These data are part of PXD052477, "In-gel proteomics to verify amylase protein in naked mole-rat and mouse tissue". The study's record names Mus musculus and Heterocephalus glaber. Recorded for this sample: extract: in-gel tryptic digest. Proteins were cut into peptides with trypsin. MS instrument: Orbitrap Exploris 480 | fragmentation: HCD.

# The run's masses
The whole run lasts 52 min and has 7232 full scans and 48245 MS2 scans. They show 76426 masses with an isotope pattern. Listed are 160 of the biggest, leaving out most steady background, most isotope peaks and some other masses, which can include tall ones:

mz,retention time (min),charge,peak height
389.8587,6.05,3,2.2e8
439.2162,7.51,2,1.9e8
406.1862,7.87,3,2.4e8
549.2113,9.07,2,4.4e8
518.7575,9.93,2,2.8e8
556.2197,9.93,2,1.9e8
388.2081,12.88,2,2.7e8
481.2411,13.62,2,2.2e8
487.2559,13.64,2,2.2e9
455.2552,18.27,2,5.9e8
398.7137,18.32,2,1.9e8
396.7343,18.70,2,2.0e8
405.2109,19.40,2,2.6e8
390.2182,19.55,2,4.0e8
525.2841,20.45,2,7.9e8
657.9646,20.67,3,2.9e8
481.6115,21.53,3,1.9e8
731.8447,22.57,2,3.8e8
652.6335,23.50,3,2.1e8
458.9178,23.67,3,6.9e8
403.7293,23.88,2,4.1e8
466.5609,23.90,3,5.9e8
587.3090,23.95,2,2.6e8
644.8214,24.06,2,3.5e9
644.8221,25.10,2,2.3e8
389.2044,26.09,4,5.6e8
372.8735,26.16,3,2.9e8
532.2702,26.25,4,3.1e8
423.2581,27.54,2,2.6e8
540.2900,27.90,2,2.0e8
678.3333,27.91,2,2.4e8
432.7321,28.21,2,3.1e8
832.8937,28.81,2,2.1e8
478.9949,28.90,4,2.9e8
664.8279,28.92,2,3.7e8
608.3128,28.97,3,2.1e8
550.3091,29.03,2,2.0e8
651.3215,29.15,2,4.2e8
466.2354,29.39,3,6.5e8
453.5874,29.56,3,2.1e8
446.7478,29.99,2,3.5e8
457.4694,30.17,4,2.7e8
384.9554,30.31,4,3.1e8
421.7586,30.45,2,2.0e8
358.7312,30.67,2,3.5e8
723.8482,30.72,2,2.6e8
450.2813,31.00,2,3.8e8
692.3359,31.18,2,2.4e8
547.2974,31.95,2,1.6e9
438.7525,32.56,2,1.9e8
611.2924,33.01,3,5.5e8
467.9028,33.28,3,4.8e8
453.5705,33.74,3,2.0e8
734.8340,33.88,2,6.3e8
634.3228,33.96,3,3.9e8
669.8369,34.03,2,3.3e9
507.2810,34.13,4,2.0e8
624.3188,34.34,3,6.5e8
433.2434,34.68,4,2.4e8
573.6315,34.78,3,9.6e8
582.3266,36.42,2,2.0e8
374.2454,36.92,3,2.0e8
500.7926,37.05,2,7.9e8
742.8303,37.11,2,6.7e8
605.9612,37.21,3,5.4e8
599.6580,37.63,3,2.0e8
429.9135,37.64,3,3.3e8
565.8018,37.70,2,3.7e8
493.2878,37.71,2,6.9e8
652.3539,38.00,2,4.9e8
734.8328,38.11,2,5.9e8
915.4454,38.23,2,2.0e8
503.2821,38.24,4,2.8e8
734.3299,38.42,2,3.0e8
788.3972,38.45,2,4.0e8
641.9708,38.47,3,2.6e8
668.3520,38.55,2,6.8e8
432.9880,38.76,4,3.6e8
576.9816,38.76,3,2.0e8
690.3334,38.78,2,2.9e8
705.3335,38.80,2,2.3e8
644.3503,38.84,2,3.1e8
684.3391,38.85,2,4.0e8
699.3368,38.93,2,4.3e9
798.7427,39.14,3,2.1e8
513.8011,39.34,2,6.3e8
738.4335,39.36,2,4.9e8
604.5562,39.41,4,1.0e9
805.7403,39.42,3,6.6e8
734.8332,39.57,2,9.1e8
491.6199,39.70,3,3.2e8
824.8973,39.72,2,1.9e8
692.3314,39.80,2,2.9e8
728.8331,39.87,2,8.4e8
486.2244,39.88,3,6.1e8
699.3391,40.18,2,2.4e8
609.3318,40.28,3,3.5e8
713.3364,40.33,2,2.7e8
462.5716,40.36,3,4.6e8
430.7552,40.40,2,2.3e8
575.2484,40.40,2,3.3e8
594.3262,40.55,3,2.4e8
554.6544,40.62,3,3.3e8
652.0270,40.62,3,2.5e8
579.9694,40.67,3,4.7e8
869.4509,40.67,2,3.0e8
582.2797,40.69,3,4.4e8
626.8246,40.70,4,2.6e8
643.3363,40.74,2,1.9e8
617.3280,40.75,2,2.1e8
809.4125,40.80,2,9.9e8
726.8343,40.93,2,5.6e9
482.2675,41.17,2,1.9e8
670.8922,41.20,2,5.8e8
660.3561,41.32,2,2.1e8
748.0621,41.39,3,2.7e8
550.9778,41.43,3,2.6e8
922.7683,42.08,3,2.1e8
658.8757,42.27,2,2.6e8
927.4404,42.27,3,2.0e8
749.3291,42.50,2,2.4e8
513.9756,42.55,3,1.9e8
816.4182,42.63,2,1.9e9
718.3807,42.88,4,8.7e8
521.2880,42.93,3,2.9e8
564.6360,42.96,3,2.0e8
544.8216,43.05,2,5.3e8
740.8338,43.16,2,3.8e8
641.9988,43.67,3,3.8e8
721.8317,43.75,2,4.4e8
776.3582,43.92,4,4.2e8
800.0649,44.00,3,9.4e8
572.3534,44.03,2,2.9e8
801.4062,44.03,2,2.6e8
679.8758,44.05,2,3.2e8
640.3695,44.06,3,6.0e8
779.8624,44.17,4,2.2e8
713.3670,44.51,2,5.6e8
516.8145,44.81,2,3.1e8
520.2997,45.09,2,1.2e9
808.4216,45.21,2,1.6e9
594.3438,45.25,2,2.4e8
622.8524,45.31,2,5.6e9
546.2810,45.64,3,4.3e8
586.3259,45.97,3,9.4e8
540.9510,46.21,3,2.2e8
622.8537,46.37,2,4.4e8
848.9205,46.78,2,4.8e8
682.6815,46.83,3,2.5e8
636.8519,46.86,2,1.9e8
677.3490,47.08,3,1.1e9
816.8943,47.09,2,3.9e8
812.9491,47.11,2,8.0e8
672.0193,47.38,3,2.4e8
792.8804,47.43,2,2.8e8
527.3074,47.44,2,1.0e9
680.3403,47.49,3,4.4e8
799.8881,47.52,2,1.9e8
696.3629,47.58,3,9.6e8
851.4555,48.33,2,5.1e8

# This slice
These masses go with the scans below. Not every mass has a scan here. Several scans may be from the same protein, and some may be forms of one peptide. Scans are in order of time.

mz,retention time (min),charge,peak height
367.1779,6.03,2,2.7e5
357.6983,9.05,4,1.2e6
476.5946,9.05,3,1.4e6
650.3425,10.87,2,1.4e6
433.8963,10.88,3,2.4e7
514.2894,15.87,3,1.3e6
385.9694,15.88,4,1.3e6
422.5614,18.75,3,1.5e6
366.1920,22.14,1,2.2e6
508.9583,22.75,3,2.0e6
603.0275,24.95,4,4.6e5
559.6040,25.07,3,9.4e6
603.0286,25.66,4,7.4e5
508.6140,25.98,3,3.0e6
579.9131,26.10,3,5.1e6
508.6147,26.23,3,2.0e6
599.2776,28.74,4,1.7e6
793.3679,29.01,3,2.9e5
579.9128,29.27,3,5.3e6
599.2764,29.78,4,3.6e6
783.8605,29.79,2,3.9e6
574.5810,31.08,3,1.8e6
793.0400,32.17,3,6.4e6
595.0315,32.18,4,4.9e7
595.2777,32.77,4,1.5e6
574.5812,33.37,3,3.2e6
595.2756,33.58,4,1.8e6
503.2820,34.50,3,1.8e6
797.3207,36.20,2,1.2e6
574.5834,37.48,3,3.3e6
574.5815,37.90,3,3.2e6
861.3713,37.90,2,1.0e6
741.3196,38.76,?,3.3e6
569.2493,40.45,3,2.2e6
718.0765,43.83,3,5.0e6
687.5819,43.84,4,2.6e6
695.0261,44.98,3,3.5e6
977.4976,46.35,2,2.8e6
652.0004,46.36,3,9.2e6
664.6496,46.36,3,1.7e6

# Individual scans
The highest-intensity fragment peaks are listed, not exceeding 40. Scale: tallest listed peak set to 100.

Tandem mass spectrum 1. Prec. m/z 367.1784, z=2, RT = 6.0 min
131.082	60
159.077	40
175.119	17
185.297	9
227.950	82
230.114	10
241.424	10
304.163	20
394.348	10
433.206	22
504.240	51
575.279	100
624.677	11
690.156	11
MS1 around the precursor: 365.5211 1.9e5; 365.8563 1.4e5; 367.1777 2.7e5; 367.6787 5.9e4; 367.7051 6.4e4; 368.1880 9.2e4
Peptide candidates:
1. SAAAEER	0.99
From: Septin-7 (Septin7, O55131, Mus musculus) (or a close relative)
Labelled peaks:
- 175.12: y1+
- 304.16: y2+
- 433.21: y3+
- 504.24: y4+
- 575.28: y5+
- 159.08: b2+
- 230.11: b3+
- 131.08: a2+

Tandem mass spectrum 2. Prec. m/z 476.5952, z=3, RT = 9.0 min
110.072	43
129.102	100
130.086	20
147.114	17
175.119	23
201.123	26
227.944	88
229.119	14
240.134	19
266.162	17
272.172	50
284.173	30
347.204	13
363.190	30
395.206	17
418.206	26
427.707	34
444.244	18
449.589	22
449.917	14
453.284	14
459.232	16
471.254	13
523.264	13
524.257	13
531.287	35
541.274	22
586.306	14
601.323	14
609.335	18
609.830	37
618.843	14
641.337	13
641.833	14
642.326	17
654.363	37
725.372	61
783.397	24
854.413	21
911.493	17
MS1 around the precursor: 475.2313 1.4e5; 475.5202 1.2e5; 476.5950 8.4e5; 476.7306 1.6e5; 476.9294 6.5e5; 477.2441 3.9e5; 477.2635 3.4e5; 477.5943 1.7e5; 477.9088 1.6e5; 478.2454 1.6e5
Peptide candidates:
1. KQIM[Oxidation]KEIQEHK	0.99
From: Septin-7 (Septin7, O55131, Mus musculus)
Labelled peaks:
- 147.11: y1+
- 284.17: y2+
- 541.27: y4+
- 654.36: y5+
- 783.40: y6+
- 911.49: y7+
- 586.31: y9++
- 641.34: b10++
- 129.10: y1-H2O+
- 130.09: y1-NH3+
- 266.16: y2-H2O+
- 395.21: y3-H2O+
- 523.26: y4-H2O+
- 641.83: y10-NH3++
- 240.13: b2-NH3+
- 453.28: b4-CH4SO+
- 110.07: imm. H

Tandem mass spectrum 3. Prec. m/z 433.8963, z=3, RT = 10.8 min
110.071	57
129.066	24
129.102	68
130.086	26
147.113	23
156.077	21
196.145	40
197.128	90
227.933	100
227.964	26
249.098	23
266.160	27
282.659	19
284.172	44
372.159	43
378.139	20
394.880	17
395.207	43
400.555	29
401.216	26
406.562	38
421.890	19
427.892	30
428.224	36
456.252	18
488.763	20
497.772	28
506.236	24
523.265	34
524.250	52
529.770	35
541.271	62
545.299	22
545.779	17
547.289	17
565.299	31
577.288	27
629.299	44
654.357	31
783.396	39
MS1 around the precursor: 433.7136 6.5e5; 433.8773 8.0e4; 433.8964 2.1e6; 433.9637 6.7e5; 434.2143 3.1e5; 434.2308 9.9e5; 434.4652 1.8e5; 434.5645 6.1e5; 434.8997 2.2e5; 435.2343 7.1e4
Against scan 2, the neutral mass is about 128.10 Da lighter. Shared peaks include scan 2's y1+, y2+, y4+, y5+ and y6+. Moved by the same mass, divided by the ion's charge: scan 2's b10++ to 577.29 (b9++ here).
Peptide candidates:
1. QIM[Oxidation]KEIQEHK	0.99
From: Septin-7 (Septin7, O55131, Mus musculus)
Labelled peaks:
- 147.11: y1+
- 284.17: y2+
- 541.27: y4+
- 654.36: y5+
- 783.40: y6+
- 456.25: y7++
- 529.77: y8++
- 577.29: b9++
- 129.10: y1-H2O+
- 130.09: y1-NH3+
- 266.16: y2-H2O+
- 395.21: y3-H2O+
- 523.27: y4-H2O+
- 524.25: y4-NH3+
- 497.77: y8-CH4SO++
- 372.16: b3-NH3+
- 629.30: b5-NH3+
- 427.89: parent-H2O+++
- 428.22: parent-NH3+++
- 110.07: imm. H

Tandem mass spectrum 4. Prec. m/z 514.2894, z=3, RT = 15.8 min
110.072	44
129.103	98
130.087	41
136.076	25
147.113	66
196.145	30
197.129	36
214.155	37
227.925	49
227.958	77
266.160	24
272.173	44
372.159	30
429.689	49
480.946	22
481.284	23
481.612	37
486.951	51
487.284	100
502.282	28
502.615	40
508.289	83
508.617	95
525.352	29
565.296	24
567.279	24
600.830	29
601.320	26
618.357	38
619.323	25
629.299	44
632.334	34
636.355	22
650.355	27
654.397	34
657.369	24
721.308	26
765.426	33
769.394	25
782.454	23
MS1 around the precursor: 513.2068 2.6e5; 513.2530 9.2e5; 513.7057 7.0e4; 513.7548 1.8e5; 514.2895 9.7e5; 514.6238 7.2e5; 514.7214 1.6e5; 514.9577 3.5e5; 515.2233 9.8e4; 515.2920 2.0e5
Compared with scan 3, the neutral mass is about 241.18 Da heavier. Recurring here: that scan's y1+. Moved by the same mass, divided by the ion's charge: scan 3's y2+ to 525.35 (y4+ here), y4+ to 782.45 (y6+ here), y8++ to 650.36 (y10++ here).
Peptide candidates:
1. QIM[Oxidation]KEIQEHKIK	0.90
From: Septin-7 (Septin7, O55131, Mus musculus)
Labelled peaks:
- 147.11: y1+
- 525.35: y4+
- 654.40: y5+
- 782.45: y6+
- 650.36: y10++
- 129.10: y1-H2O+
- 130.09: y1-NH3+
- 765.43: y6-NH3+
- 618.36: y10-CH4SO++
- 372.16: b3-NH3+
- 629.30: b5-NH3+
- 632.33: b10-H2O++
- 214.16: a2+
- 508.29: parent-H2O+++
- 508.62: parent-NH3+++
- 110.07: imm. H

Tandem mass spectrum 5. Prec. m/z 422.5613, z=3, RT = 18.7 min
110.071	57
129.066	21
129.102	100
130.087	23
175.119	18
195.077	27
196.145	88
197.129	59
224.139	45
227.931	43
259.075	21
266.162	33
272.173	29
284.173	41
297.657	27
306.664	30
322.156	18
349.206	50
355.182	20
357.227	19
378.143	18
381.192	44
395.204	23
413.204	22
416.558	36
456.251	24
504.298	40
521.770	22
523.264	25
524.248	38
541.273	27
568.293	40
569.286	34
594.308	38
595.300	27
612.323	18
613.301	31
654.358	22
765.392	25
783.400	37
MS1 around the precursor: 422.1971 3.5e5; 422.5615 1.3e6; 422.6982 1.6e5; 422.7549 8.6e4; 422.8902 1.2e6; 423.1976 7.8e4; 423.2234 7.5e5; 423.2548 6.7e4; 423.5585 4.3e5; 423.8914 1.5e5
Peptide candidates: unknown

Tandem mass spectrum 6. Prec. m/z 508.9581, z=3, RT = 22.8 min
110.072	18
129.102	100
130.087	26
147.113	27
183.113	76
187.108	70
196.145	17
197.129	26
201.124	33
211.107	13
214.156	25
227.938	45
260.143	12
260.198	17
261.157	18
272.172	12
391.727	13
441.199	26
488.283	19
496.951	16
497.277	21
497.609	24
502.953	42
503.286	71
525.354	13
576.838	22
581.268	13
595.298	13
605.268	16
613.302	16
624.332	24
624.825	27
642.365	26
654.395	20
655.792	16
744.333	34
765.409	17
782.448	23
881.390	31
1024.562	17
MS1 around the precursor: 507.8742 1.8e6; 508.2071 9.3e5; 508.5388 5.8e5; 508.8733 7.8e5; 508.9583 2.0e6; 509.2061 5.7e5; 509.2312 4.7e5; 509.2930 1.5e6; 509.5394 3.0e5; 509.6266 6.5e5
Compared with scan 4, this peptide measures about 15.99 Da lighter. The peaks in common include scan 4's y1+, y4+, y5+ and y6+. Moved by the same mass, divided by the ion's charge: scan 4's y10++ to 642.37.
Peptide candidates:
1. QIMKEIQEHKIK	0.99
From: Septin-7 (Septin7, O55131, Mus musculus)
Labelled peaks:
- 147.11: y1+
- 260.20: y2+
- 525.35: y4+
- 654.40: y5+
- 782.45: y6+
- 391.73: y6++
- 1024.56: y8+
- 576.84: y9++
- 642.37: y10++
- 129.10: y1-H2O+
- 130.09: y1-NH3+
- 613.30: b5-NH3+
- 624.33: b10-H2O++
- 624.83: b10-NH3++
- 214.16: a2+
- 502.95: parent-H2O+++
- 503.29: parent-NH3+++
- 110.07: imm. H

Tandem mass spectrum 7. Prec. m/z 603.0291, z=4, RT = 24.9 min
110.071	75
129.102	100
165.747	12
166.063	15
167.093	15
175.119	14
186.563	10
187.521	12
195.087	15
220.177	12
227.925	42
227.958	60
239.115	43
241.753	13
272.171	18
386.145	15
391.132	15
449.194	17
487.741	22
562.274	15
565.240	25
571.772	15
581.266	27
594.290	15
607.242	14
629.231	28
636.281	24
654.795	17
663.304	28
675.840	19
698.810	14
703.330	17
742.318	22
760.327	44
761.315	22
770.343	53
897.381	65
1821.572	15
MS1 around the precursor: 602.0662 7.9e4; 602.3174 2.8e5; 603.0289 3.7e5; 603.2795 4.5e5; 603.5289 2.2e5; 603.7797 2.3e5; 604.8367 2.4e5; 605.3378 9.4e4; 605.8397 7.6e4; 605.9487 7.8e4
Peptide candidates:
1. THM[Oxidation]QDLKDVTNNVH[Oxidation]YENYR	0.25
From: Septin-7 (Septin7, O55131, Mus musculus), if the peptide is right
Labelled peaks:
- 175.12: y1+
- 581.27: y4+
- 897.38: y6+
- 449.19: y6++
- 663.30: y10++
- 770.34: y12++
- 594.29: y14+++
- 239.12: b2+
- 386.15: b3+
- 629.23: b5+
- 742.32: b6+
- 565.24: b5-CH4SO+
- 698.81: b12-NH3++
- 110.07: imm. H

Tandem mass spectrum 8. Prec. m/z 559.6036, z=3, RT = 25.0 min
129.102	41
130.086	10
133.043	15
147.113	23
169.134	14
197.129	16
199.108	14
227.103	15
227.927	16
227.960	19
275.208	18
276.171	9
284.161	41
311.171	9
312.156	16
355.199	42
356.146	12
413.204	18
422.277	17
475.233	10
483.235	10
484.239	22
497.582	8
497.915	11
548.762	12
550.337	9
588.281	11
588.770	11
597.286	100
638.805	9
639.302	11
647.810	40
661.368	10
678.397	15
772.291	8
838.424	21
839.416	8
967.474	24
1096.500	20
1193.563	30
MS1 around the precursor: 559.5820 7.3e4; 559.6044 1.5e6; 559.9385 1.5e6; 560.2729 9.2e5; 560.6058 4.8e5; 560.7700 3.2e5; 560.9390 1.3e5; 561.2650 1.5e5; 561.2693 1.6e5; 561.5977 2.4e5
Peptide candidates:
1. ADT[Dehydrated]LTPEEC[Carbamidomethyl]QQFKK	0.45
2. AD[Dehydrated]TLTPEEC[Carbamidomethyl]QQFKK	0.20
3. ADTLT[Dehydrated]PEEC[Carbamidomethyl]QQFKK	0.20
From: Septin-7 (Septin7, O55131, Mus musculus)
Labelled peaks under the best match:
- 147.11: y1+
- 275.21: y2+
- 422.28: y3+
- 550.34: y4+
- 678.40: y5+
- 838.42: y6+
- 967.47: y7+
- 548.76: y8++
- 1193.56: y9+
- 597.29: y9++
- 647.81: y10++
- 497.58: y12+++
- 484.24: b5+
- 129.10: y1-H2O+
- 130.09: y1-NH3+
- 661.37: y5-NH3+
- 475.23: y7-H2O++
- 588.28: y9-H2O++
- 588.77: y9-NH3++
- 638.81: y10-H2O++
- 639.30: y10-NH3++
- 169.13: int T[Dehydrated]L-CO
- 197.13: int T[Dehydrated]L
- 199.11: int TP
- 227.10: int PE
- 276.17: int FK
- 312.16: int DT[Dehydrated]L
- 356.15: int PEE
- 413.20: int DT[Dehydrated]LT
- 772.29: int PEEC[Carbamidomethyl]QQ
- 133.04: imm. C(cam)
- 497.92: y12+++ isotope

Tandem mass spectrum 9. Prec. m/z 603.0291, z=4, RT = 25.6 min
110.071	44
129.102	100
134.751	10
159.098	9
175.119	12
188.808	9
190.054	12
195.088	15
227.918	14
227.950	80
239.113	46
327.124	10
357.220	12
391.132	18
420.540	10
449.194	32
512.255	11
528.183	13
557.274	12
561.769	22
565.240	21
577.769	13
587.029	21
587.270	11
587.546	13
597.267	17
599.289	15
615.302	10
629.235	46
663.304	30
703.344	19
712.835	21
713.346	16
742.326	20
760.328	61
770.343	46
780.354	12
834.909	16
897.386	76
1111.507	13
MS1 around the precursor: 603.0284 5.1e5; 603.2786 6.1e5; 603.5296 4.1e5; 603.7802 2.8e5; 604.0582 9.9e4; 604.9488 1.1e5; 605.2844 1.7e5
Peptide candidates: no peptide assigned

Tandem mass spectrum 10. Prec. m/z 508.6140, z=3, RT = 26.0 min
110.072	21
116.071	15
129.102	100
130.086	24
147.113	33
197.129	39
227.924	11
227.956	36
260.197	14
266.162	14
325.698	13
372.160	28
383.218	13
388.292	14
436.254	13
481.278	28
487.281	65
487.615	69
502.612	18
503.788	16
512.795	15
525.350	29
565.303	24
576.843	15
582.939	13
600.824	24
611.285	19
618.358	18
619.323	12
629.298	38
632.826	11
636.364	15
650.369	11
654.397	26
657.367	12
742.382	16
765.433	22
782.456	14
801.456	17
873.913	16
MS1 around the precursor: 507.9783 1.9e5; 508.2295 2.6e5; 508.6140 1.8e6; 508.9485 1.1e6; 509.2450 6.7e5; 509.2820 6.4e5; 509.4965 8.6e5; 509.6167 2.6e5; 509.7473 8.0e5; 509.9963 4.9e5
Against scan 4, this peptide measures about 17.03 Da lighter. Recurring here: scan 4's y1+, y4+, y5+ and y6+.
Peptide candidates:
1. [Gln->pyro-Glu]-QIM[Oxidation]KEIQEHKIK	0.99
From: Septin-7 (Septin7, O55131, Mus musculus)
Labelled peaks:
- 147.11: y1+
- 260.20: y2+
- 388.29: y3+
- 525.35: y4+
- 654.40: y5+
- 782.46: y6+
- 512.80: y8++
- 576.84: y9++
- 372.16: b3+
- 629.30: b5+
- 742.38: b6+
- 632.83: b10++
- 129.10: y1-H2O+
- 130.09: y1-NH3+
- 765.43: y6-NH3+
- 383.22: y6-NH3++
- 503.79: y8-H2O++
- 436.25: b4-CH4SO+
- 565.30: b5-CH4SO+
- 611.29: b5-H2O+
- 197.13: a2+
- 487.28: parent-CH4SO+++
- 502.61: parent-H2O+++
- 266.16: int HK
- 110.07: imm. H
- 487.62: parent-CH4SO+++ isotope

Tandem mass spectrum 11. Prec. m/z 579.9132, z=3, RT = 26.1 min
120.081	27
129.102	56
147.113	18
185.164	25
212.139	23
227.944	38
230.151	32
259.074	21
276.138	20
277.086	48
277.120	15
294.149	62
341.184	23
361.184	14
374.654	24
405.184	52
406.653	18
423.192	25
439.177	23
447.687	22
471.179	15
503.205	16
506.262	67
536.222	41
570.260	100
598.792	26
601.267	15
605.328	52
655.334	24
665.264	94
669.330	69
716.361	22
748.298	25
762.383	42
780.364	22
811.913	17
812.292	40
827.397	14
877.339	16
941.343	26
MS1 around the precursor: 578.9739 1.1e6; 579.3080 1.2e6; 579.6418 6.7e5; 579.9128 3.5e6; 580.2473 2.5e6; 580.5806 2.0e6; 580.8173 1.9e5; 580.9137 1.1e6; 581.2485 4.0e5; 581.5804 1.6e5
Peptide candidates:
1. KMEM[Dioxidation]EMEQVFEM[Oxidation]K	0.40
2. KMEMEM[Dioxidation]EQVFEM[Oxidation]K	0.35
3. KM[Dioxidation]EMEMEQVFEM[Oxidation]K	0.15
From: Septin-7 (Septin7, O55131, Mus musculus)
Labelled peaks under the best match:
- 147.11: y1+
- 294.15: y2+
- 423.19: y3+
- 570.26: y4+
- 669.33: y5+
- 812.29: b6+
- 406.65: b6++
- 941.34: b7+
- 471.18: b7++
- 129.10: y1-H2O+
- 230.15: y2-CH4SO+
- 276.14: y2-H2O+
- 277.12: y2-NH3+
- 405.18: y3-H2O+
- 506.26: y4-CH4SO+
- 605.33: y5-CH4SO+
- 780.36: y6-NH3+
- 120.08: imm. F

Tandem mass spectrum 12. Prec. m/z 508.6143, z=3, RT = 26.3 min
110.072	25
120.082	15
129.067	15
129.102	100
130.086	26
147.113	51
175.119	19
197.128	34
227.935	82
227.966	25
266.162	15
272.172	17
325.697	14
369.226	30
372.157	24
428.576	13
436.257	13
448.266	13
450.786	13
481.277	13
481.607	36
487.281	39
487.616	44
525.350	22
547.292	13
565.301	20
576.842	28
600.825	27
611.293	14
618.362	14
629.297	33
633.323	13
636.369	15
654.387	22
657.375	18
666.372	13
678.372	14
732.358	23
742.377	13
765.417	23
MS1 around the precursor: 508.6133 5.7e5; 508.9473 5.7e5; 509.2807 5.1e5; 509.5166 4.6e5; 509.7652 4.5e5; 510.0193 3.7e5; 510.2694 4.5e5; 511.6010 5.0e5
The same precursor as scan 10 and at about the same time. The peaks in common include scan 10's b3+, b5+, b6+, y1+, y4+, y5+ and y9++.
Peptide candidates:
1. [Gln->pyro-Glu]-QIM[Oxidation]KEIQEHKIK	0.99
From: Septin-7 (Septin7, O55131, Mus musculus)
Labelled peaks:
- 147.11: y1+
- 525.35: y4+
- 654.39: y5+
- 448.27: y7++
- 576.84: y9++
- 372.16: b3+
- 629.30: b5+
- 742.38: b6+
- 129.10: y1-H2O+
- 130.09: y1-NH3+
- 765.42: y6-NH3+
- 436.26: b4-CH4SO+
- 611.29: b5-H2O+
- 197.13: a2+
- 487.28: parent-CH4SO+++
- 110.07: imm. H
- 487.62: parent-CH4SO+++ isotope

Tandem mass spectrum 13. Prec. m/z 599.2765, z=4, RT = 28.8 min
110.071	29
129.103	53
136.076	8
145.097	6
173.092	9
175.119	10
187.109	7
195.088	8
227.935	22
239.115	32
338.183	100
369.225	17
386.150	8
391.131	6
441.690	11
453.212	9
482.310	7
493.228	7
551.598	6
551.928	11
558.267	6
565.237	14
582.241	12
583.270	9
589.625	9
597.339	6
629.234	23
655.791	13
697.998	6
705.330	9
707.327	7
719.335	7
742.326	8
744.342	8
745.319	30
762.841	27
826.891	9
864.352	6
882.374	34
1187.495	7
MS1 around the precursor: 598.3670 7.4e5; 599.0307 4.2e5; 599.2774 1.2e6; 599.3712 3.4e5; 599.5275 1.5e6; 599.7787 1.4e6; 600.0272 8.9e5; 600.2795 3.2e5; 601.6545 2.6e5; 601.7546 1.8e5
Peptide candidates:
1. THM[Oxidation]QDLKDVTNNVHYEN[Deamidated]YR	0.99
From: Septin-7 (Septin7, O55131, Mus musculus)
Labelled peaks:
- 175.12: y1+
- 338.18: y2+
- 453.21: y3+
- 745.32: y5+
- 882.37: y6+
- 441.69: y6++
- 655.79: y10++
- 705.33: y11++
- 762.84: y12++
- 826.89: y13++
- 551.60: y13+++
- 719.34: y17+++
- 239.12: b2+
- 386.15: b3+
- 629.23: b5+
- 742.33: b6+
- 493.23: b8++
- 707.33: b12++
- 864.35: y6-H2O+
- 565.24: b5-CH4SO+
- 391.13: int M[Oxidation]QD
- 110.07: imm. H
- 136.08: imm. Y
- 551.93: y13+++ isotope

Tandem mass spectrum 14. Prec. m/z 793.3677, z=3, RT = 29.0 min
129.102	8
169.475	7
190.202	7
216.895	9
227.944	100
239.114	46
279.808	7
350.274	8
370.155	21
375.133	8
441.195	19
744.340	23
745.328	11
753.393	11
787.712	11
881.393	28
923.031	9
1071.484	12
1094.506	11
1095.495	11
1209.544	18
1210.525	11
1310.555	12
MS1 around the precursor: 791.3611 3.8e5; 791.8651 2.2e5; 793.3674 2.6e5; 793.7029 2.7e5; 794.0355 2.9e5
Peptide candidates:
1. THMQDLKDVTN[Deamidated]NVHYENYR	0.60
2. THMQDLKDVTNN[Deamidated]VHYENYR	0.20
3. THMQ[Deamidated]DLKDVTNNVHYENYR	0.05
From: Septin-7 (Septin7, O55131, Mus musculus)
Labelled peaks under the best match:
- 744.34: y5+
- 881.39: y6+
- 441.20: y6++
- 1094.51: y8+
- 1209.54: y9+
- 1310.56: y10+
- 239.11: b2+
- 370.16: b3+
- 375.13: int MQD

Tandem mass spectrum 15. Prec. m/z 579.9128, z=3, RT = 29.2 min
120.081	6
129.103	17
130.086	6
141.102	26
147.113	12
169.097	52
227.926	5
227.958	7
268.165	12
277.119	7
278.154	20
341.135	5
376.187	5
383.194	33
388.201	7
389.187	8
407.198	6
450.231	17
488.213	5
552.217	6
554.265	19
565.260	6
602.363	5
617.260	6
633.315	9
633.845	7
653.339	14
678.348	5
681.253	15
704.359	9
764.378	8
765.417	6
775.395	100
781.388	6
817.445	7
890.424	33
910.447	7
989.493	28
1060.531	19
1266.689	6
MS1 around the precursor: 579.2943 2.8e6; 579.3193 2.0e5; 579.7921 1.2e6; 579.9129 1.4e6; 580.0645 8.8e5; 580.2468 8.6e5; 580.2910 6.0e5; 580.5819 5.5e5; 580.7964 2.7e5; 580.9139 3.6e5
Peptide candidates:
1. KMEM[Dioxidation]EM[Oxidation]EQVFEMK	0.55
2. KM[Dioxidation]EMEM[Oxidation]EQVFEMK	0.30
From: Septin-7 (Septin7, O55131, Mus musculus)
Labelled peaks under the best match:
- 147.11: y1+
- 278.15: y2+
- 407.20: y3+
- 554.27: y4+
- 653.34: y5+
- 781.39: y6+
- 910.45: y7+
- 389.19: b3+
- 552.22: b4+
- 681.25: b5+
- 341.14: b5++
- 129.10: y1-H2O+
- 130.09: y1-NH3+
- 764.38: y6-NH3+
- 376.19: int VFE
- 120.08: imm. F

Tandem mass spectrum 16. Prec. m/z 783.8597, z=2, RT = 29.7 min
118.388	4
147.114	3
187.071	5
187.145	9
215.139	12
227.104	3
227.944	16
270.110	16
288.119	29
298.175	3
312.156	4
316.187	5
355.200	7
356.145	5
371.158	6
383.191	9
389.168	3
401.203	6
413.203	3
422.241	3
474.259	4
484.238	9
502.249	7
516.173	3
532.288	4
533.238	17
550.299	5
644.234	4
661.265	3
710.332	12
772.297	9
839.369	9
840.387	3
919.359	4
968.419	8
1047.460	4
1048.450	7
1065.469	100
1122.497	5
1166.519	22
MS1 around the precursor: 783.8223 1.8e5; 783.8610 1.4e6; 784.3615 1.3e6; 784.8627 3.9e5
Peptide candidates:
1. ADTLTPEEC[Carbamidomethyl]QQFK	0.99
From: Septin-7 (Septin7, O55131, Mus musculus)
Labelled peaks:
- 147.11: y1+
- 422.24: y3+
- 550.30: y4+
- 710.33: y5+
- 839.37: y6+
- 968.42: y7+
- 1065.47: y8+
- 533.24: y8++
- 1166.52: y9+
- 187.07: b2+
- 288.12: b3+
- 401.20: b4+
- 502.25: b5+
- 532.29: y4-H2O+
- 1047.46: y8-H2O+
- 1048.45: y8-NH3+
- 270.11: b3-H2O+
- 383.19: b4-H2O+
- 484.24: b5-H2O+
- 474.26: a5+
- 187.15: int TL-CO
- 215.14: int TL
- 227.10: int PE
- 298.18: int TLT-H2O
- 316.19: int TLT
- 356.15: int PEE
- 516.17: int PEEC[Carbamidomethyl]
- 644.23: int PEEC[Carbamidomethyl]Q
- 772.30: int PEEC[Carbamidomethyl]QQ

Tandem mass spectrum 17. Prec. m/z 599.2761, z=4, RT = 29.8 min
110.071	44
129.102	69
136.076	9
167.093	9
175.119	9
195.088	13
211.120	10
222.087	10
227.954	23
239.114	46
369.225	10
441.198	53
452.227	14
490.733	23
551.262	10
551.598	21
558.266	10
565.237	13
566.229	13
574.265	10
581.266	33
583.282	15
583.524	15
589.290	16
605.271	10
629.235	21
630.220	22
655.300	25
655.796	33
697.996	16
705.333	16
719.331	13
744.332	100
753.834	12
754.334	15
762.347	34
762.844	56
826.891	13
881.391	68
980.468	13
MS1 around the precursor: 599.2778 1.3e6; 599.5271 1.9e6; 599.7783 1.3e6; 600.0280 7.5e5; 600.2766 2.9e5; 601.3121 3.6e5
Same precursor as scan 13. A modification may sit on another residue here, which would move the fragments between the two sites. The peaks in common include scan 13's b5+, y1+, y10++, y11++, y12++, y13++, y13+++ and y17+++.
Peptide candidates:
1. THM[Oxidation]QDLKDVTNN[Deamidated]VHYENYR	0.60
2. THM[Oxidation]QDLKDVTN[Deamidated]NVHYENYR	0.35
From: Septin-7 (Septin7, O55131, Mus musculus)
Labelled peaks under the best match:
- 175.12: y1+
- 452.23: y3+
- 581.27: y4+
- 744.33: y5+
- 881.39: y6+
- 441.20: y6++
- 980.47: y7+
- 490.73: y7++
- 605.27: y9++
- 655.80: y10++
- 705.33: y11++
- 762.84: y12++
- 826.89: y13++
- 551.60: y13+++
- 589.29: y14+++
- 719.33: y17+++
- 239.11: b2+
- 629.24: b5+
- 753.83: y12-H2O++
- 754.33: y12-NH3++
- 565.24: b5-CH4SO+
- 211.12: a2+
- 110.07: imm. H
- 136.08: imm. Y

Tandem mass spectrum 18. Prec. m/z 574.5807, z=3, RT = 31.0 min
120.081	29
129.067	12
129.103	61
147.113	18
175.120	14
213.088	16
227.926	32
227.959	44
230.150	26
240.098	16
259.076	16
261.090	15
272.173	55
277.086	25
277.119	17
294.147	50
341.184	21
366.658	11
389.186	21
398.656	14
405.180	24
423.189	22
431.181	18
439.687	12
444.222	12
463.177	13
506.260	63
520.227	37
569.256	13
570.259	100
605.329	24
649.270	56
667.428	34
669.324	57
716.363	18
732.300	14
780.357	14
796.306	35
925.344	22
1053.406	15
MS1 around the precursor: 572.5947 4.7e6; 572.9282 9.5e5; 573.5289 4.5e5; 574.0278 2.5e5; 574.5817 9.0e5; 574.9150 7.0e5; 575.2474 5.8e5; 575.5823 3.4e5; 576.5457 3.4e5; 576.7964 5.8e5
Peptide candidates:
1. KMEMEM[Oxidation]EQVFEM[Oxidation]K	0.99
From: Septin-7 (Septin7, O55131, Mus musculus)
Labelled peaks:
- 147.11: y1+
- 294.15: y2+
- 423.19: y3+
- 570.26: y4+
- 669.32: y5+
- 389.19: b3+
- 520.23: b4+
- 649.27: b5+
- 796.31: b6+
- 398.66: b6++
- 925.34: b7+
- 463.18: b7++
- 1053.41: b8+
- 129.10: y1-H2O+
- 230.15: y2-CH4SO+
- 277.12: y2-NH3+
- 405.18: y3-H2O+
- 506.26: y4-CH4SO+
- 605.33: y5-CH4SO+
- 780.36: y6-NH3+
- 259.08: int EM[Oxidation]-H2O
- 261.09: int ME
- 277.09: int EM[Oxidation]
- 120.08: imm. F

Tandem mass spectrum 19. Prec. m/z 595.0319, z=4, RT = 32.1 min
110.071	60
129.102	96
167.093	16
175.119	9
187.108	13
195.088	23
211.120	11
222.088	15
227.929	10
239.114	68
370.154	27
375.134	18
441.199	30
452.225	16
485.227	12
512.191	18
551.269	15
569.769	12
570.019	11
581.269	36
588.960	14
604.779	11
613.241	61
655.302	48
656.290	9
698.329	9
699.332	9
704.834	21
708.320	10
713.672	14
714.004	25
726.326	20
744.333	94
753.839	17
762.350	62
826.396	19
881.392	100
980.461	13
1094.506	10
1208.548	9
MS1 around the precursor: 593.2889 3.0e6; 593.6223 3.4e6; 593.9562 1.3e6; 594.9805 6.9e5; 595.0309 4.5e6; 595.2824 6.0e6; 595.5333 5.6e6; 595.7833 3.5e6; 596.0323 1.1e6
Relative to scan 13, this peptide measures about 16.98 Da lighter. Shared peaks include scan 13's b2+ and y1+. Shifted by that mass, divided by the ion's charge: scan 13's y17+++ to 713.67.
Peptide candidates:
1. THMQDLKDVTNNVHYENYR	0.99
From: Septin-7 (Septin7, O55131, Mus musculus)
Labelled peaks:
- 175.12: y1+
- 452.23: y3+
- 581.27: y4+
- 744.33: y5+
- 881.39: y6+
- 441.20: y6++
- 980.46: y7+
- 1094.51: y8+
- 1208.55: y9+
- 604.78: y9++
- 655.30: y10++
- 704.83: y11++
- 762.35: y12++
- 826.40: y13++
- 551.27: y13+++
- 588.96: y14+++
- 713.67: y17+++
- 569.77: y18++++
- 239.11: b2+
- 370.15: b3+
- 613.24: b5+
- 726.33: b6+
- 485.23: b8++
- 699.33: b12++
- 753.84: y12-NH3++
- 708.32: b6-H2O+
- 211.12: a2+
- 698.33: a6+
- 375.13: int MQD
- 512.19: int HMQD
- 110.07: imm. H
- 570.02: y18++++ isotope
- 714.00: y17+++ isotope

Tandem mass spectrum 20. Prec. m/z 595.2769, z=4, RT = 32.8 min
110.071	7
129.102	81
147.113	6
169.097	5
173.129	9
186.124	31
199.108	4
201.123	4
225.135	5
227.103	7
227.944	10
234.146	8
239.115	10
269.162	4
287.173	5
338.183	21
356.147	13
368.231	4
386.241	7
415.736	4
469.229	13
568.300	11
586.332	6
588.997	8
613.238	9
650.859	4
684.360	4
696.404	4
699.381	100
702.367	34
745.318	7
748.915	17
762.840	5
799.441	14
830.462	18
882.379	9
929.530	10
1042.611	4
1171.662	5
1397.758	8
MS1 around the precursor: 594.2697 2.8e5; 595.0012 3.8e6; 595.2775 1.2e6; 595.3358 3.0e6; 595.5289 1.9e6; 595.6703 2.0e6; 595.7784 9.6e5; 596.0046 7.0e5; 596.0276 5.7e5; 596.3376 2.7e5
Relative to scan 19, the neutral mass is about 0.98 Da heavier. Recurring here: scan 19's b2+ and b5+. Moved by the same mass, divided by the ion's charge: scan 19's y5+ to 745.32, y6+ to 882.38, y12++ to 762.84.
Peptide candidates:
1. THMQDLKDVTNNVHYEN[Deamidated]YR	0.90
From: Septin-7 (Septin7, O55131, Mus musculus)
Labelled peaks:
- 338.18: y2+
- 745.32: y5+
- 882.38: y6+
- 762.84: y12++
- 239.12: b2+
- 613.24: b5+
- 110.07: imm. H

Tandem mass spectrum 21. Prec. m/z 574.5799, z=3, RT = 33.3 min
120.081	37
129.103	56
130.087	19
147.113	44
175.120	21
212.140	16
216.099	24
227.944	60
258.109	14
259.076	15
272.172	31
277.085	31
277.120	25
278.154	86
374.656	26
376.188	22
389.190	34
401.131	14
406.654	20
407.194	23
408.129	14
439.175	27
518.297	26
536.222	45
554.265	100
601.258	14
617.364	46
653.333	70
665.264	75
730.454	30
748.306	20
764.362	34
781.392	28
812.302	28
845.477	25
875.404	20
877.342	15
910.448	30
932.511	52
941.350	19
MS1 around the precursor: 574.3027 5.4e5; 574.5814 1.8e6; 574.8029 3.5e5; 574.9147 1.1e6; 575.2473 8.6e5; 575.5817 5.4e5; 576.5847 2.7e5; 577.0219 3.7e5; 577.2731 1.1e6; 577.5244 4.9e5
Peptide candidates:
1. KM[Oxidation]EMEM[Oxidation]EQVFEMK	0.55
2. KMEM[Oxidation]EM[Oxidation]EQVFEMK	0.45
From: Septin-7 (Septin7, O55131, Mus musculus)
Labelled peaks under the best match:
- 147.11: y1+
- 278.15: y2+
- 407.19: y3+
- 554.27: y4+
- 653.33: y5+
- 781.39: y6+
- 536.22: b4+
- 665.26: b5+
- 812.30: b6+
- 406.65: b6++
- 941.35: b7+
- 129.10: y1-H2O+
- 130.09: y1-NH3+
- 389.19: y3-H2O+
- 764.36: y6-NH3+
- 212.14: b2-CH4SO+
- 748.31: b6-CH4SO+
- 877.34: b7-CH4SO+
- 258.11: int EQ
- 259.08: int M[Oxidation]E-H2O
- 277.09: int M[Oxidation]E
- 277.12: int FE
- 376.19: int VFE
- 408.13: int M[Oxidation]EM
- 120.08: imm. F

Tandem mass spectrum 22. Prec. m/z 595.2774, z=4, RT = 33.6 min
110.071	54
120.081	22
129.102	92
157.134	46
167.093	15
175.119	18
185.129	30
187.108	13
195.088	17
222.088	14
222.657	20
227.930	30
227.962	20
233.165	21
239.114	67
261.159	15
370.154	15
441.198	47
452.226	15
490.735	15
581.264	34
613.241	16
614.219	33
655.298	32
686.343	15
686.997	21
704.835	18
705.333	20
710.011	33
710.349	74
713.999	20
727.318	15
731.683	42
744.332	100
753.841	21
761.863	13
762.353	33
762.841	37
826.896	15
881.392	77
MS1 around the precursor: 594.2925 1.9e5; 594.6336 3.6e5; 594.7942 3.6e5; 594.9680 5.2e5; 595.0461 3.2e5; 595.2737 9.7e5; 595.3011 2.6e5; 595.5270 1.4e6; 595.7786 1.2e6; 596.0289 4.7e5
Peptide candidates:
1. THMQ[Deamidated]DLKDVTNNVHYENYR	0.45
2. THMQDLKDVTNN[Deamidated]VHYENYR	0.20
3. THMQDLKDVTN[Deamidated]NVHYENYR	0.15
From: Septin-7 (Septin7, O55131, Mus musculus), if the peptide is right
Labelled peaks under the best match:
- 175.12: y1+
- 452.23: y3+
- 581.26: y4+
- 744.33: y5+
- 881.39: y6+
- 441.20: y6++
- 490.74: y7++
- 655.30: y10++
- 704.84: y11++
- 762.35: y12++
- 714.00: y17+++
- 239.11: b2+
- 370.15: b3+
- 614.22: b5+
- 753.84: y12-NH3++
- 110.07: imm. H
- 705.33: y11++ isotope

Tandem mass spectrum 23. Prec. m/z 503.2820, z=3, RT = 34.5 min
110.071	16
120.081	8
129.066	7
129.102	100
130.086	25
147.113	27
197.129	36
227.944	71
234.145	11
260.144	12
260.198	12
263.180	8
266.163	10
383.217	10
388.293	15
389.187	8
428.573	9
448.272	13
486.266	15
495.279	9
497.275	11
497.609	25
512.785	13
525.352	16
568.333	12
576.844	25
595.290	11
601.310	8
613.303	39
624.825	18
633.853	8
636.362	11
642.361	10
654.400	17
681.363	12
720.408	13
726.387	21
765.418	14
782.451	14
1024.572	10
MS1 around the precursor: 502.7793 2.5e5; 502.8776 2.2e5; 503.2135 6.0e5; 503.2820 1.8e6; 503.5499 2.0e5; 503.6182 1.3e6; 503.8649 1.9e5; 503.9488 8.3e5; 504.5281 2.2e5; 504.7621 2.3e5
Relative to scan 10, this peptide measures about 16.00 Da lighter. The peaks in common include scan 10's y1+, y2+, y3+, y4+, y5+, y6+ and y9++. Moved by the same mass, divided by the ion's charge: that scan's b5+ to 613.30, b6+ to 726.39, b10++ to 624.83.
Peptide candidates:
1. [Gln->pyro-Glu]-QIMKEIQEHKIK	0.99
From: Septin-7 (Septin7, O55131, Mus musculus)
Labelled peaks:
- 147.11: y1+
- 260.20: y2+
- 388.29: y3+
- 525.35: y4+
- 263.18: y4++
- 654.40: y5+
- 782.45: y6+
- 448.27: y7++
- 1024.57: y8+
- 576.84: y9++
- 642.36: y10++
- 613.30: b5+
- 726.39: b6+
- 624.83: b10++
- 681.36: b11++
- 129.10: y1-H2O+
- 130.09: y1-NH3+
- 765.42: y6-NH3+
- 383.22: y6-NH3++
- 568.33: y9-NH3++
- 633.85: y10-NH3++
- 595.29: b5-H2O+
- 197.13: a2+
- 497.28: parent-H2O+++
- 497.61: parent-NH3+++
- 260.14: int MK
- 266.16: int HK
- 389.19: int MKE
- 110.07: imm. H

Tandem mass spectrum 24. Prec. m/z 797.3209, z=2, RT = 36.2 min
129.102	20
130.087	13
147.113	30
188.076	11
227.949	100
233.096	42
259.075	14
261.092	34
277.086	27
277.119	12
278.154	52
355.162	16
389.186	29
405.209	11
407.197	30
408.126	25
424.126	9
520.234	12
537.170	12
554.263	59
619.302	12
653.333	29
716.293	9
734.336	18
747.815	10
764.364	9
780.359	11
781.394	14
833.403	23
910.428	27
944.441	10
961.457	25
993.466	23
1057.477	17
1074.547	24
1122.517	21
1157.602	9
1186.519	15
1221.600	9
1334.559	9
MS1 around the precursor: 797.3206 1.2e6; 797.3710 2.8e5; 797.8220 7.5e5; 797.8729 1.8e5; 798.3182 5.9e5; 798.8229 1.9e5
Peptide candidates:
1. M[Oxidation]EMEM[Oxidation]EQVFEMK	0.70
2. MEM[Oxidation]EM[Oxidation]EQVFEMK	0.30
From: Septin-7 (Septin7, O55131, Mus musculus)
Labelled peaks under the best match:
- 147.11: y1+
- 278.15: y2+
- 407.20: y3+
- 554.26: y4+
- 653.33: y5+
- 781.39: y6+
- 910.43: y7+
- 1057.48: y8+
- 1186.52: y9+
- 277.09: b2+
- 408.13: b3+
- 537.17: b4+
- 129.10: y1-H2O+
- 130.09: y1-NH3+
- 389.19: y3-H2O+
- 764.36: y6-NH3+
- 520.23: y8-H2O++
- 1122.52: y9-CH4SO+
- 259.08: b2-H2O+
- 233.10: int EM-CO
- 261.09: int EM
- 277.12: int FE

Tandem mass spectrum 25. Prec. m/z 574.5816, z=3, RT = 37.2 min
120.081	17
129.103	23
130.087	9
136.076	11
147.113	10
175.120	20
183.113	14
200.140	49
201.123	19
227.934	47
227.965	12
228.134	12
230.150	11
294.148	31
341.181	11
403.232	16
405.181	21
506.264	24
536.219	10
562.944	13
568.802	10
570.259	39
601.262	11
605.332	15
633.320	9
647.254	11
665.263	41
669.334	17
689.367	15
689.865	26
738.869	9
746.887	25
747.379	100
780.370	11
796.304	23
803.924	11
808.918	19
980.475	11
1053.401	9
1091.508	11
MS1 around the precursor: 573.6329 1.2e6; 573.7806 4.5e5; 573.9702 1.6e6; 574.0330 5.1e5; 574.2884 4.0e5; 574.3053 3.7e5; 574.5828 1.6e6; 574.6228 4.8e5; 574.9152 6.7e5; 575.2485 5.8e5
The same precursor as scan 18, but 6 min later. A modification may sit on another residue here, which would move the fragments between the two sites. The peaks in common include that scan's b6+, b8+, y1+, y2+, y4+ and y5+.
Peptide candidates:
1. KM[Oxidation]EMEMEQVFEM[Oxidation]K	0.80
2. KMEM[Oxidation]EMEQVFEM[Oxidation]K	0.20
From: Septin-7 (Septin7, O55131, Mus musculus)
Labelled peaks under the best match:
- 147.11: y1+
- 294.15: y2+
- 570.26: y4+
- 669.33: y5+
- 405.18: b3+
- 536.22: b4+
- 665.26: b5+
- 796.30: b6+
- 1053.40: b8+
- 129.10: y1-H2O+
- 130.09: y1-NH3+
- 230.15: y2-CH4SO+
- 506.26: y4-CH4SO+
- 605.33: y5-CH4SO+
- 341.18: b3-CH4SO+
- 601.26: b5-CH4SO+
- 647.25: b5-H2O+
- 120.08: imm. F

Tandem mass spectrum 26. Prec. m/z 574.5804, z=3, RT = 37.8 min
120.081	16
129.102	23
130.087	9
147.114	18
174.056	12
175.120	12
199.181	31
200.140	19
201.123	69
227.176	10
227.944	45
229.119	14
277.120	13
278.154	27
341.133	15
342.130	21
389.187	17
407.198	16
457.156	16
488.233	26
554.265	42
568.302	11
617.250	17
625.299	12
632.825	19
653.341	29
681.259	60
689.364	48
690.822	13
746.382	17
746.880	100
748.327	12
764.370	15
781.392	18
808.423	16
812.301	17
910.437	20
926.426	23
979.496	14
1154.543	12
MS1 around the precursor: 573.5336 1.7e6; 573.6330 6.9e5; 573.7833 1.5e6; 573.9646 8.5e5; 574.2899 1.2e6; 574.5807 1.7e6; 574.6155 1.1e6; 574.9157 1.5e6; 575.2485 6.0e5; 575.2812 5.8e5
Peptide candidates:
1. KM[Oxidation]EM[Oxidation]EMEQVFEMK	0.98
From: Septin-7 (Septin7, O55131, Mus musculus)
Labelled peaks:
- 147.11: y1+
- 278.15: y2+
- 407.20: y3+
- 554.27: y4+
- 653.34: y5+
- 781.39: y6+
- 910.44: y7+
- 681.26: b5+
- 341.13: b5++
- 812.30: b6+
- 129.10: y1-H2O+
- 130.09: y1-NH3+
- 389.19: y3-H2O+
- 764.37: y6-NH3+
- 120.08: imm. F

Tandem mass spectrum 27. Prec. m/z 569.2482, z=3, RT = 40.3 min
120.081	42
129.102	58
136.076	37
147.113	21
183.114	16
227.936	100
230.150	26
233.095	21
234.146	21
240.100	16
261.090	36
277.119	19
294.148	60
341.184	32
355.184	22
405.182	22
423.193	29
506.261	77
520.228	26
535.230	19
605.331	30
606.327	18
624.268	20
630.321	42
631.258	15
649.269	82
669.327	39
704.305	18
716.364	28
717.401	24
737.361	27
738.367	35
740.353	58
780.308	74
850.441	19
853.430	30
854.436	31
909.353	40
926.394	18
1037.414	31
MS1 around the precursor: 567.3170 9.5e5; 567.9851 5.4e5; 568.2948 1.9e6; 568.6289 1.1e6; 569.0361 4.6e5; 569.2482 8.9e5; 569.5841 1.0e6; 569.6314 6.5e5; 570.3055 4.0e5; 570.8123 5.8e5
Against scan 18, the neutral mass is about 16.00 Da lighter. The peaks in common include that scan's b4+, b5+, y1+, y2+, y3+ and y5+. Shifted by that mass: that scan's b6+ to 780.31, b7+ to 909.35, b8+ to 1037.41.
Peptide candidates:
1. KMEMEMEQVFEM[Oxidation]K	0.99
From: Septin-7 (Septin7, O55131, Mus musculus)
Labelled peaks:
- 147.11: y1+
- 294.15: y2+
- 423.19: y3+
- 669.33: y5+
- 520.23: b4+
- 649.27: b5+
- 780.31: b6+
- 909.35: b7+
- 1037.41: b8+
- 129.10: y1-H2O+
- 230.15: y2-CH4SO+
- 277.12: y2-NH3+
- 405.18: y3-H2O+
- 506.26: y4-CH4SO+
- 605.33: y5-CH4SO+
- 631.26: b5-H2O+
- 120.08: imm. F

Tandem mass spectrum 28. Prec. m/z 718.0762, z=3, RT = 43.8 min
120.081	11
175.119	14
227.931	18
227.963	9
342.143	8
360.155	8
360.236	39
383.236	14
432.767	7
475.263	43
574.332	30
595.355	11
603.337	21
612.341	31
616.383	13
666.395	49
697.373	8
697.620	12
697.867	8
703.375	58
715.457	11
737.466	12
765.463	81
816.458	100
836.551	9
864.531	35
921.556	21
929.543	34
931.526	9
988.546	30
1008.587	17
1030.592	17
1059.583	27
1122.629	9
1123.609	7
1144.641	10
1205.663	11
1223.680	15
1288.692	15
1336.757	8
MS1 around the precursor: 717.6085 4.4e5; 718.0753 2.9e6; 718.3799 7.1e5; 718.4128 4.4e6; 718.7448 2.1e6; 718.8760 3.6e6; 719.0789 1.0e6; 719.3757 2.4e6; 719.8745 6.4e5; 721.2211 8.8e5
Peptide candidates:
1. DRLPLAVVGSNTIIEVN[Deamidated]GKR	0.70
From: Septin-7 (Septin7, O55131, Mus musculus), if the peptide is right
Labelled peaks:
- 175.12: y1+
- 360.24: y3+
- 475.26: y4+
- 574.33: y5+
- 703.38: y6+
- 816.46: y7+
- 929.54: y8+
- 1030.59: y9+
- 1144.64: y10+
- 1288.69: y12+
- 595.36: b5+
- 666.40: b6+
- 765.46: b7+
- 383.24: b7++
- 864.53: b8+
- 432.77: b8++
- 921.56: b9+
- 1008.59: b10+
- 1122.63: b11+
- 1223.68: b12+
- 612.34: b12++
- 1336.76: b13+
- 1205.66: b12-H2O+
- 603.34: b12-H2O++
- 737.47: a7+
- 360.16: int GSNT

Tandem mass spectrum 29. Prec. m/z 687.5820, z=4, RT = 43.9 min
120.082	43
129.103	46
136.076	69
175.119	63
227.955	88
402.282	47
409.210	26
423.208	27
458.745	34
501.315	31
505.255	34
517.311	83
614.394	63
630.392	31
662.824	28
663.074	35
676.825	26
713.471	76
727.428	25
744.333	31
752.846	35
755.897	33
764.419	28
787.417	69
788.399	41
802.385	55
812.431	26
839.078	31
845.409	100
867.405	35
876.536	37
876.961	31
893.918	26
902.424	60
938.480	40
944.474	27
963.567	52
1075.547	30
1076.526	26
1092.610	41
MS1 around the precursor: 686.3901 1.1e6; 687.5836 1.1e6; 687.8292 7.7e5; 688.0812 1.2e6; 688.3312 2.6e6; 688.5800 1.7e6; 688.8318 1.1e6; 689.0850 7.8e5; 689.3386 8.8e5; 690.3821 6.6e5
Peptide candidates:
1. GRQYPWGVAEVENGEHC[Propionamide]DFTILR	0.40
From: Septin-7 (Septin7, O55131, Mus musculus), if the peptide is right
Labelled peaks:
- 175.12: y1+
- 938.48: y7+
- 1075.55: y8+
- 752.85: y12++
- 802.39: y13++
- 902.42: y15++
- 505.26: b4+
- 788.40: b6+
- 845.41: b7+
- 423.21: b7++
- 944.47: b8+
- 744.33: y12-NH3++
- 893.92: y15-NH3++
- 120.08: imm. F
- 136.08: imm. Y

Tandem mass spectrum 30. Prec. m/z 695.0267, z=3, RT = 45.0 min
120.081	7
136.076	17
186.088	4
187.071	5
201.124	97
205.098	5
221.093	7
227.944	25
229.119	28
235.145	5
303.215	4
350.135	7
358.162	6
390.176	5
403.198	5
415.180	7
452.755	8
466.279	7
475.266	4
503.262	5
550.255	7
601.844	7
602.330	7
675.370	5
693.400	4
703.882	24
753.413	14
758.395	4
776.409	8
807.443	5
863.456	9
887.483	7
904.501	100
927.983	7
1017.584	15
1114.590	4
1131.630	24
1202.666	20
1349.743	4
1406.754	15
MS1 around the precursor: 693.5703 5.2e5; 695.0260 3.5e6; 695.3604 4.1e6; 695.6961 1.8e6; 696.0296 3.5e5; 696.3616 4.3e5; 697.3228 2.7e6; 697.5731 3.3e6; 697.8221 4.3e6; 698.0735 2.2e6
Peptide candidates:
1. N[Deamidated]LEGYVGFANLPNQVYRK	0.95
From: Septin-7 (Septin7, O55131, Mus musculus)
Labelled peaks:
- 303.22: y2+
- 466.28: y3+
- 693.40: y5+
- 807.44: y6+
- 904.50: y7+
- 452.76: y7++
- 1017.58: y8+
- 1131.63: y9+
- 1202.67: y10+
- 601.84: y10++
- 1349.74: y11+
- 675.37: y11++
- 1406.75: y12+
- 703.88: y12++
- 753.41: y13++
- 863.46: y15++
- 927.98: y16++
- 229.12: b2+
- 358.16: b3+
- 415.18: b4+
- 887.48: y7-NH3+
- 1114.59: y9-NH3+
- 201.12: a2+
- 186.09: int AN
- 187.07: int EG
- 205.10: int GF
- 221.09: int GY
- 350.14: int EGY
- 390.18: int GFAN
- 758.40: int PNQVYR
- 120.08: imm. F
- 136.08: imm. Y

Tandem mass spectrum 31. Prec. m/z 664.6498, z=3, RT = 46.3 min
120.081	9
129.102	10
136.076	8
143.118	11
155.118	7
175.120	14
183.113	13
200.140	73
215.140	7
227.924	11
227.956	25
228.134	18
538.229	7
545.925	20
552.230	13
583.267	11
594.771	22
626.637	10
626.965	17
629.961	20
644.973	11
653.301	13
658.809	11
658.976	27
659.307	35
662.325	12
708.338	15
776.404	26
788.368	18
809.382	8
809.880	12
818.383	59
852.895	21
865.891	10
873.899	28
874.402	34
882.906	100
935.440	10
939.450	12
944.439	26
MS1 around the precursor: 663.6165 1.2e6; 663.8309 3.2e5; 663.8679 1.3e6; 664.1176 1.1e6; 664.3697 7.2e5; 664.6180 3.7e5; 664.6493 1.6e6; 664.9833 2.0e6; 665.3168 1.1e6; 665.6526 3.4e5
Peptide candidates: unidentified

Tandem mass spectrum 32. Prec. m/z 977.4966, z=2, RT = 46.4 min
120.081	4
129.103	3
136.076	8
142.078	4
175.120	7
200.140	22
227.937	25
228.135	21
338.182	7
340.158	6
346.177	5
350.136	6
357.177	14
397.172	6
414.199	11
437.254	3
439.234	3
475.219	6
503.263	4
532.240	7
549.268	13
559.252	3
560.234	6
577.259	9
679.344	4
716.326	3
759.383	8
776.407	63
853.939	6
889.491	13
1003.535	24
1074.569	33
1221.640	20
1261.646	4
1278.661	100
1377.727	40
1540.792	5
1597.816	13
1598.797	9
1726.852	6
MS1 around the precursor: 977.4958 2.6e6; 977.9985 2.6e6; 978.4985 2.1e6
Peptide candidates:
1. NLEGYVGFANLPNQVYR	0.99
From: Septin-7 (Septin7, O55131, Mus musculus)
Labelled peaks:
- 175.12: y1+
- 338.18: y2+
- 437.25: y3+
- 776.41: y6+
- 889.49: y7+
- 1003.54: y8+
- 1074.57: y9+
- 1221.64: y10+
- 1278.66: y11+
- 1377.73: y12+
- 1540.79: y13+
- 1597.82: y14+
- 1726.85: y15+
- 228.14: b2+
- 357.18: b3+
- 414.20: b4+
- 577.26: b5+
- 759.38: y6-NH3+
- 397.17: b4-NH3+
- 559.25: b5-H2O+
- 560.23: b5-NH3+
- 716.33: b7-NH3+
- 1598.80: b15-H2O+
- 200.14: a2+
- 549.27: a5+
- 350.14: int EGY
- 439.23: int NLPN
- 120.08: imm. F
- 136.08: imm. Y

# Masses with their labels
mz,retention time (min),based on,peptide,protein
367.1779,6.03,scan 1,SAAAEER,Septin7 (or a close relative)
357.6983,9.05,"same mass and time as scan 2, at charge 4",KQIM[Oxidation]KEIQEHK,Septin7
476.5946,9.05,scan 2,KQIM[Oxidation]KEIQEHK,Septin7
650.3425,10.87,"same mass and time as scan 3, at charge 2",QIM[Oxidation]KEIQEHK,Septin7
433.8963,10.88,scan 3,QIM[Oxidation]KEIQEHK,Septin7
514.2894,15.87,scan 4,QIM[Oxidation]KEIQEHKIK,Septin7
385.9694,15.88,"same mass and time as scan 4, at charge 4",QIM[Oxidation]KEIQEHKIK,Septin7
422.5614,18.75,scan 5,no label,-
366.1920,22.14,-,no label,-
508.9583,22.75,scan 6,QIMKEIQEHKIK,Septin7
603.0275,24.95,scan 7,THM[Oxidation]QDLKDVTNNVH[Oxidation]YENYR (only a guess),"Septin7, if the peptide is right"
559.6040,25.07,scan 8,ADT[Dehydrated]LTPEEC[Carbamidomethyl]QQFKK (site uncertain),Septin7
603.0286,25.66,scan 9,no label,-
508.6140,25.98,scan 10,[Gln->pyro-Glu]-QIM[Oxidation]KEIQEHKIK,Septin7
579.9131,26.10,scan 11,KMEM[Dioxidation]EMEQVFEM[Oxidation]K (site uncertain),Septin7
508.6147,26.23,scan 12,[Gln->pyro-Glu]-QIM[Oxidation]KEIQEHKIK,Septin7
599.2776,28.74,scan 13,THM[Oxidation]QDLKDVTNNVHYEN[Deamidated]YR,Septin7
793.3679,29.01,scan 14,THMQDLKDVTN[Deamidated]NVHYENYR (site uncertain),Septin7
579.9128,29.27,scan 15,KMEM[Dioxidation]EM[Oxidation]EQVFEMK (site uncertain),Septin7
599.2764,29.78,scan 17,THM[Oxidation]QDLKDVTNN[Deamidated]VHYENYR (site uncertain),Septin7
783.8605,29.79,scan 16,ADTLTPEEC[Carbamidomethyl]QQFK,Septin7
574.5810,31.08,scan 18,KMEMEM[Oxidation]EQVFEM[Oxidation]K,Septin7
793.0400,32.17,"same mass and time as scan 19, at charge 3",THMQDLKDVTNNVHYENYR,Septin7
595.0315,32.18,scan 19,THMQDLKDVTNNVHYENYR,Septin7
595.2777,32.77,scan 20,THMQDLKDVTNNVHYEN[Deamidated]YR,Septin7
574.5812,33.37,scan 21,KM[Oxidation]EMEM[Oxidation]EQVFEMK (site uncertain),Septin7
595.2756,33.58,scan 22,THMQ[Deamidated]DLKDVTNNVHYENYR (only a guess),"Septin7, if the peptide is right"
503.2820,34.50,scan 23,[Gln->pyro-Glu]-QIMKEIQEHKIK,Septin7
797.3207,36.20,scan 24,M[Oxidation]EMEM[Oxidation]EQVFEMK (site uncertain),Septin7
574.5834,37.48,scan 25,KM[Oxidation]EMEMEQVFEM[Oxidation]K (site uncertain),Septin7
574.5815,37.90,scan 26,KM[Oxidation]EM[Oxidation]EMEQVFEMK,Septin7
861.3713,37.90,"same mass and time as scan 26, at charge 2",KM[Oxidation]EM[Oxidation]EMEQVFEMK,Septin7
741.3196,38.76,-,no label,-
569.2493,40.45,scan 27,KMEMEMEQVFEM[Oxidation]K,Septin7
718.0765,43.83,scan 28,DRLPLAVVGSNTIIEVN[Deamidated]GKR (uncertain),"Septin7, if the peptide is right"
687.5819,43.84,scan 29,GRQYPWGVAEVENGEHC[Propionamide]DFTILR (only a guess),"Septin7, if the peptide is right"
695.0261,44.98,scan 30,N[Deamidated]LEGYVGFANLPNQVYRK,Septin7
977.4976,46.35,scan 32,NLEGYVGFANLPNQVYR,Septin7
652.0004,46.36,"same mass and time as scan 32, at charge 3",NLEGYVGFANLPNQVYR,Septin7
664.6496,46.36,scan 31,no label,-

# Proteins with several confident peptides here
- Scans 1, 2, 3, 4, 6, 8, 10, 11, 12, 13, 14, 15, 16, 17, 18, 19, 20, 21, 23, 24, 25, 26, 27, 30 and 32: 11 peptides of Septin-7 (Septin7, O55131, Mus musculus). These scans cover residues 7-13, 25-42, 195-220, 291-309 and 351-363 of its 436 residues. 1 of the peptides could also come from a close relative. Scans 7, 22, 28 and 29 may belong here too.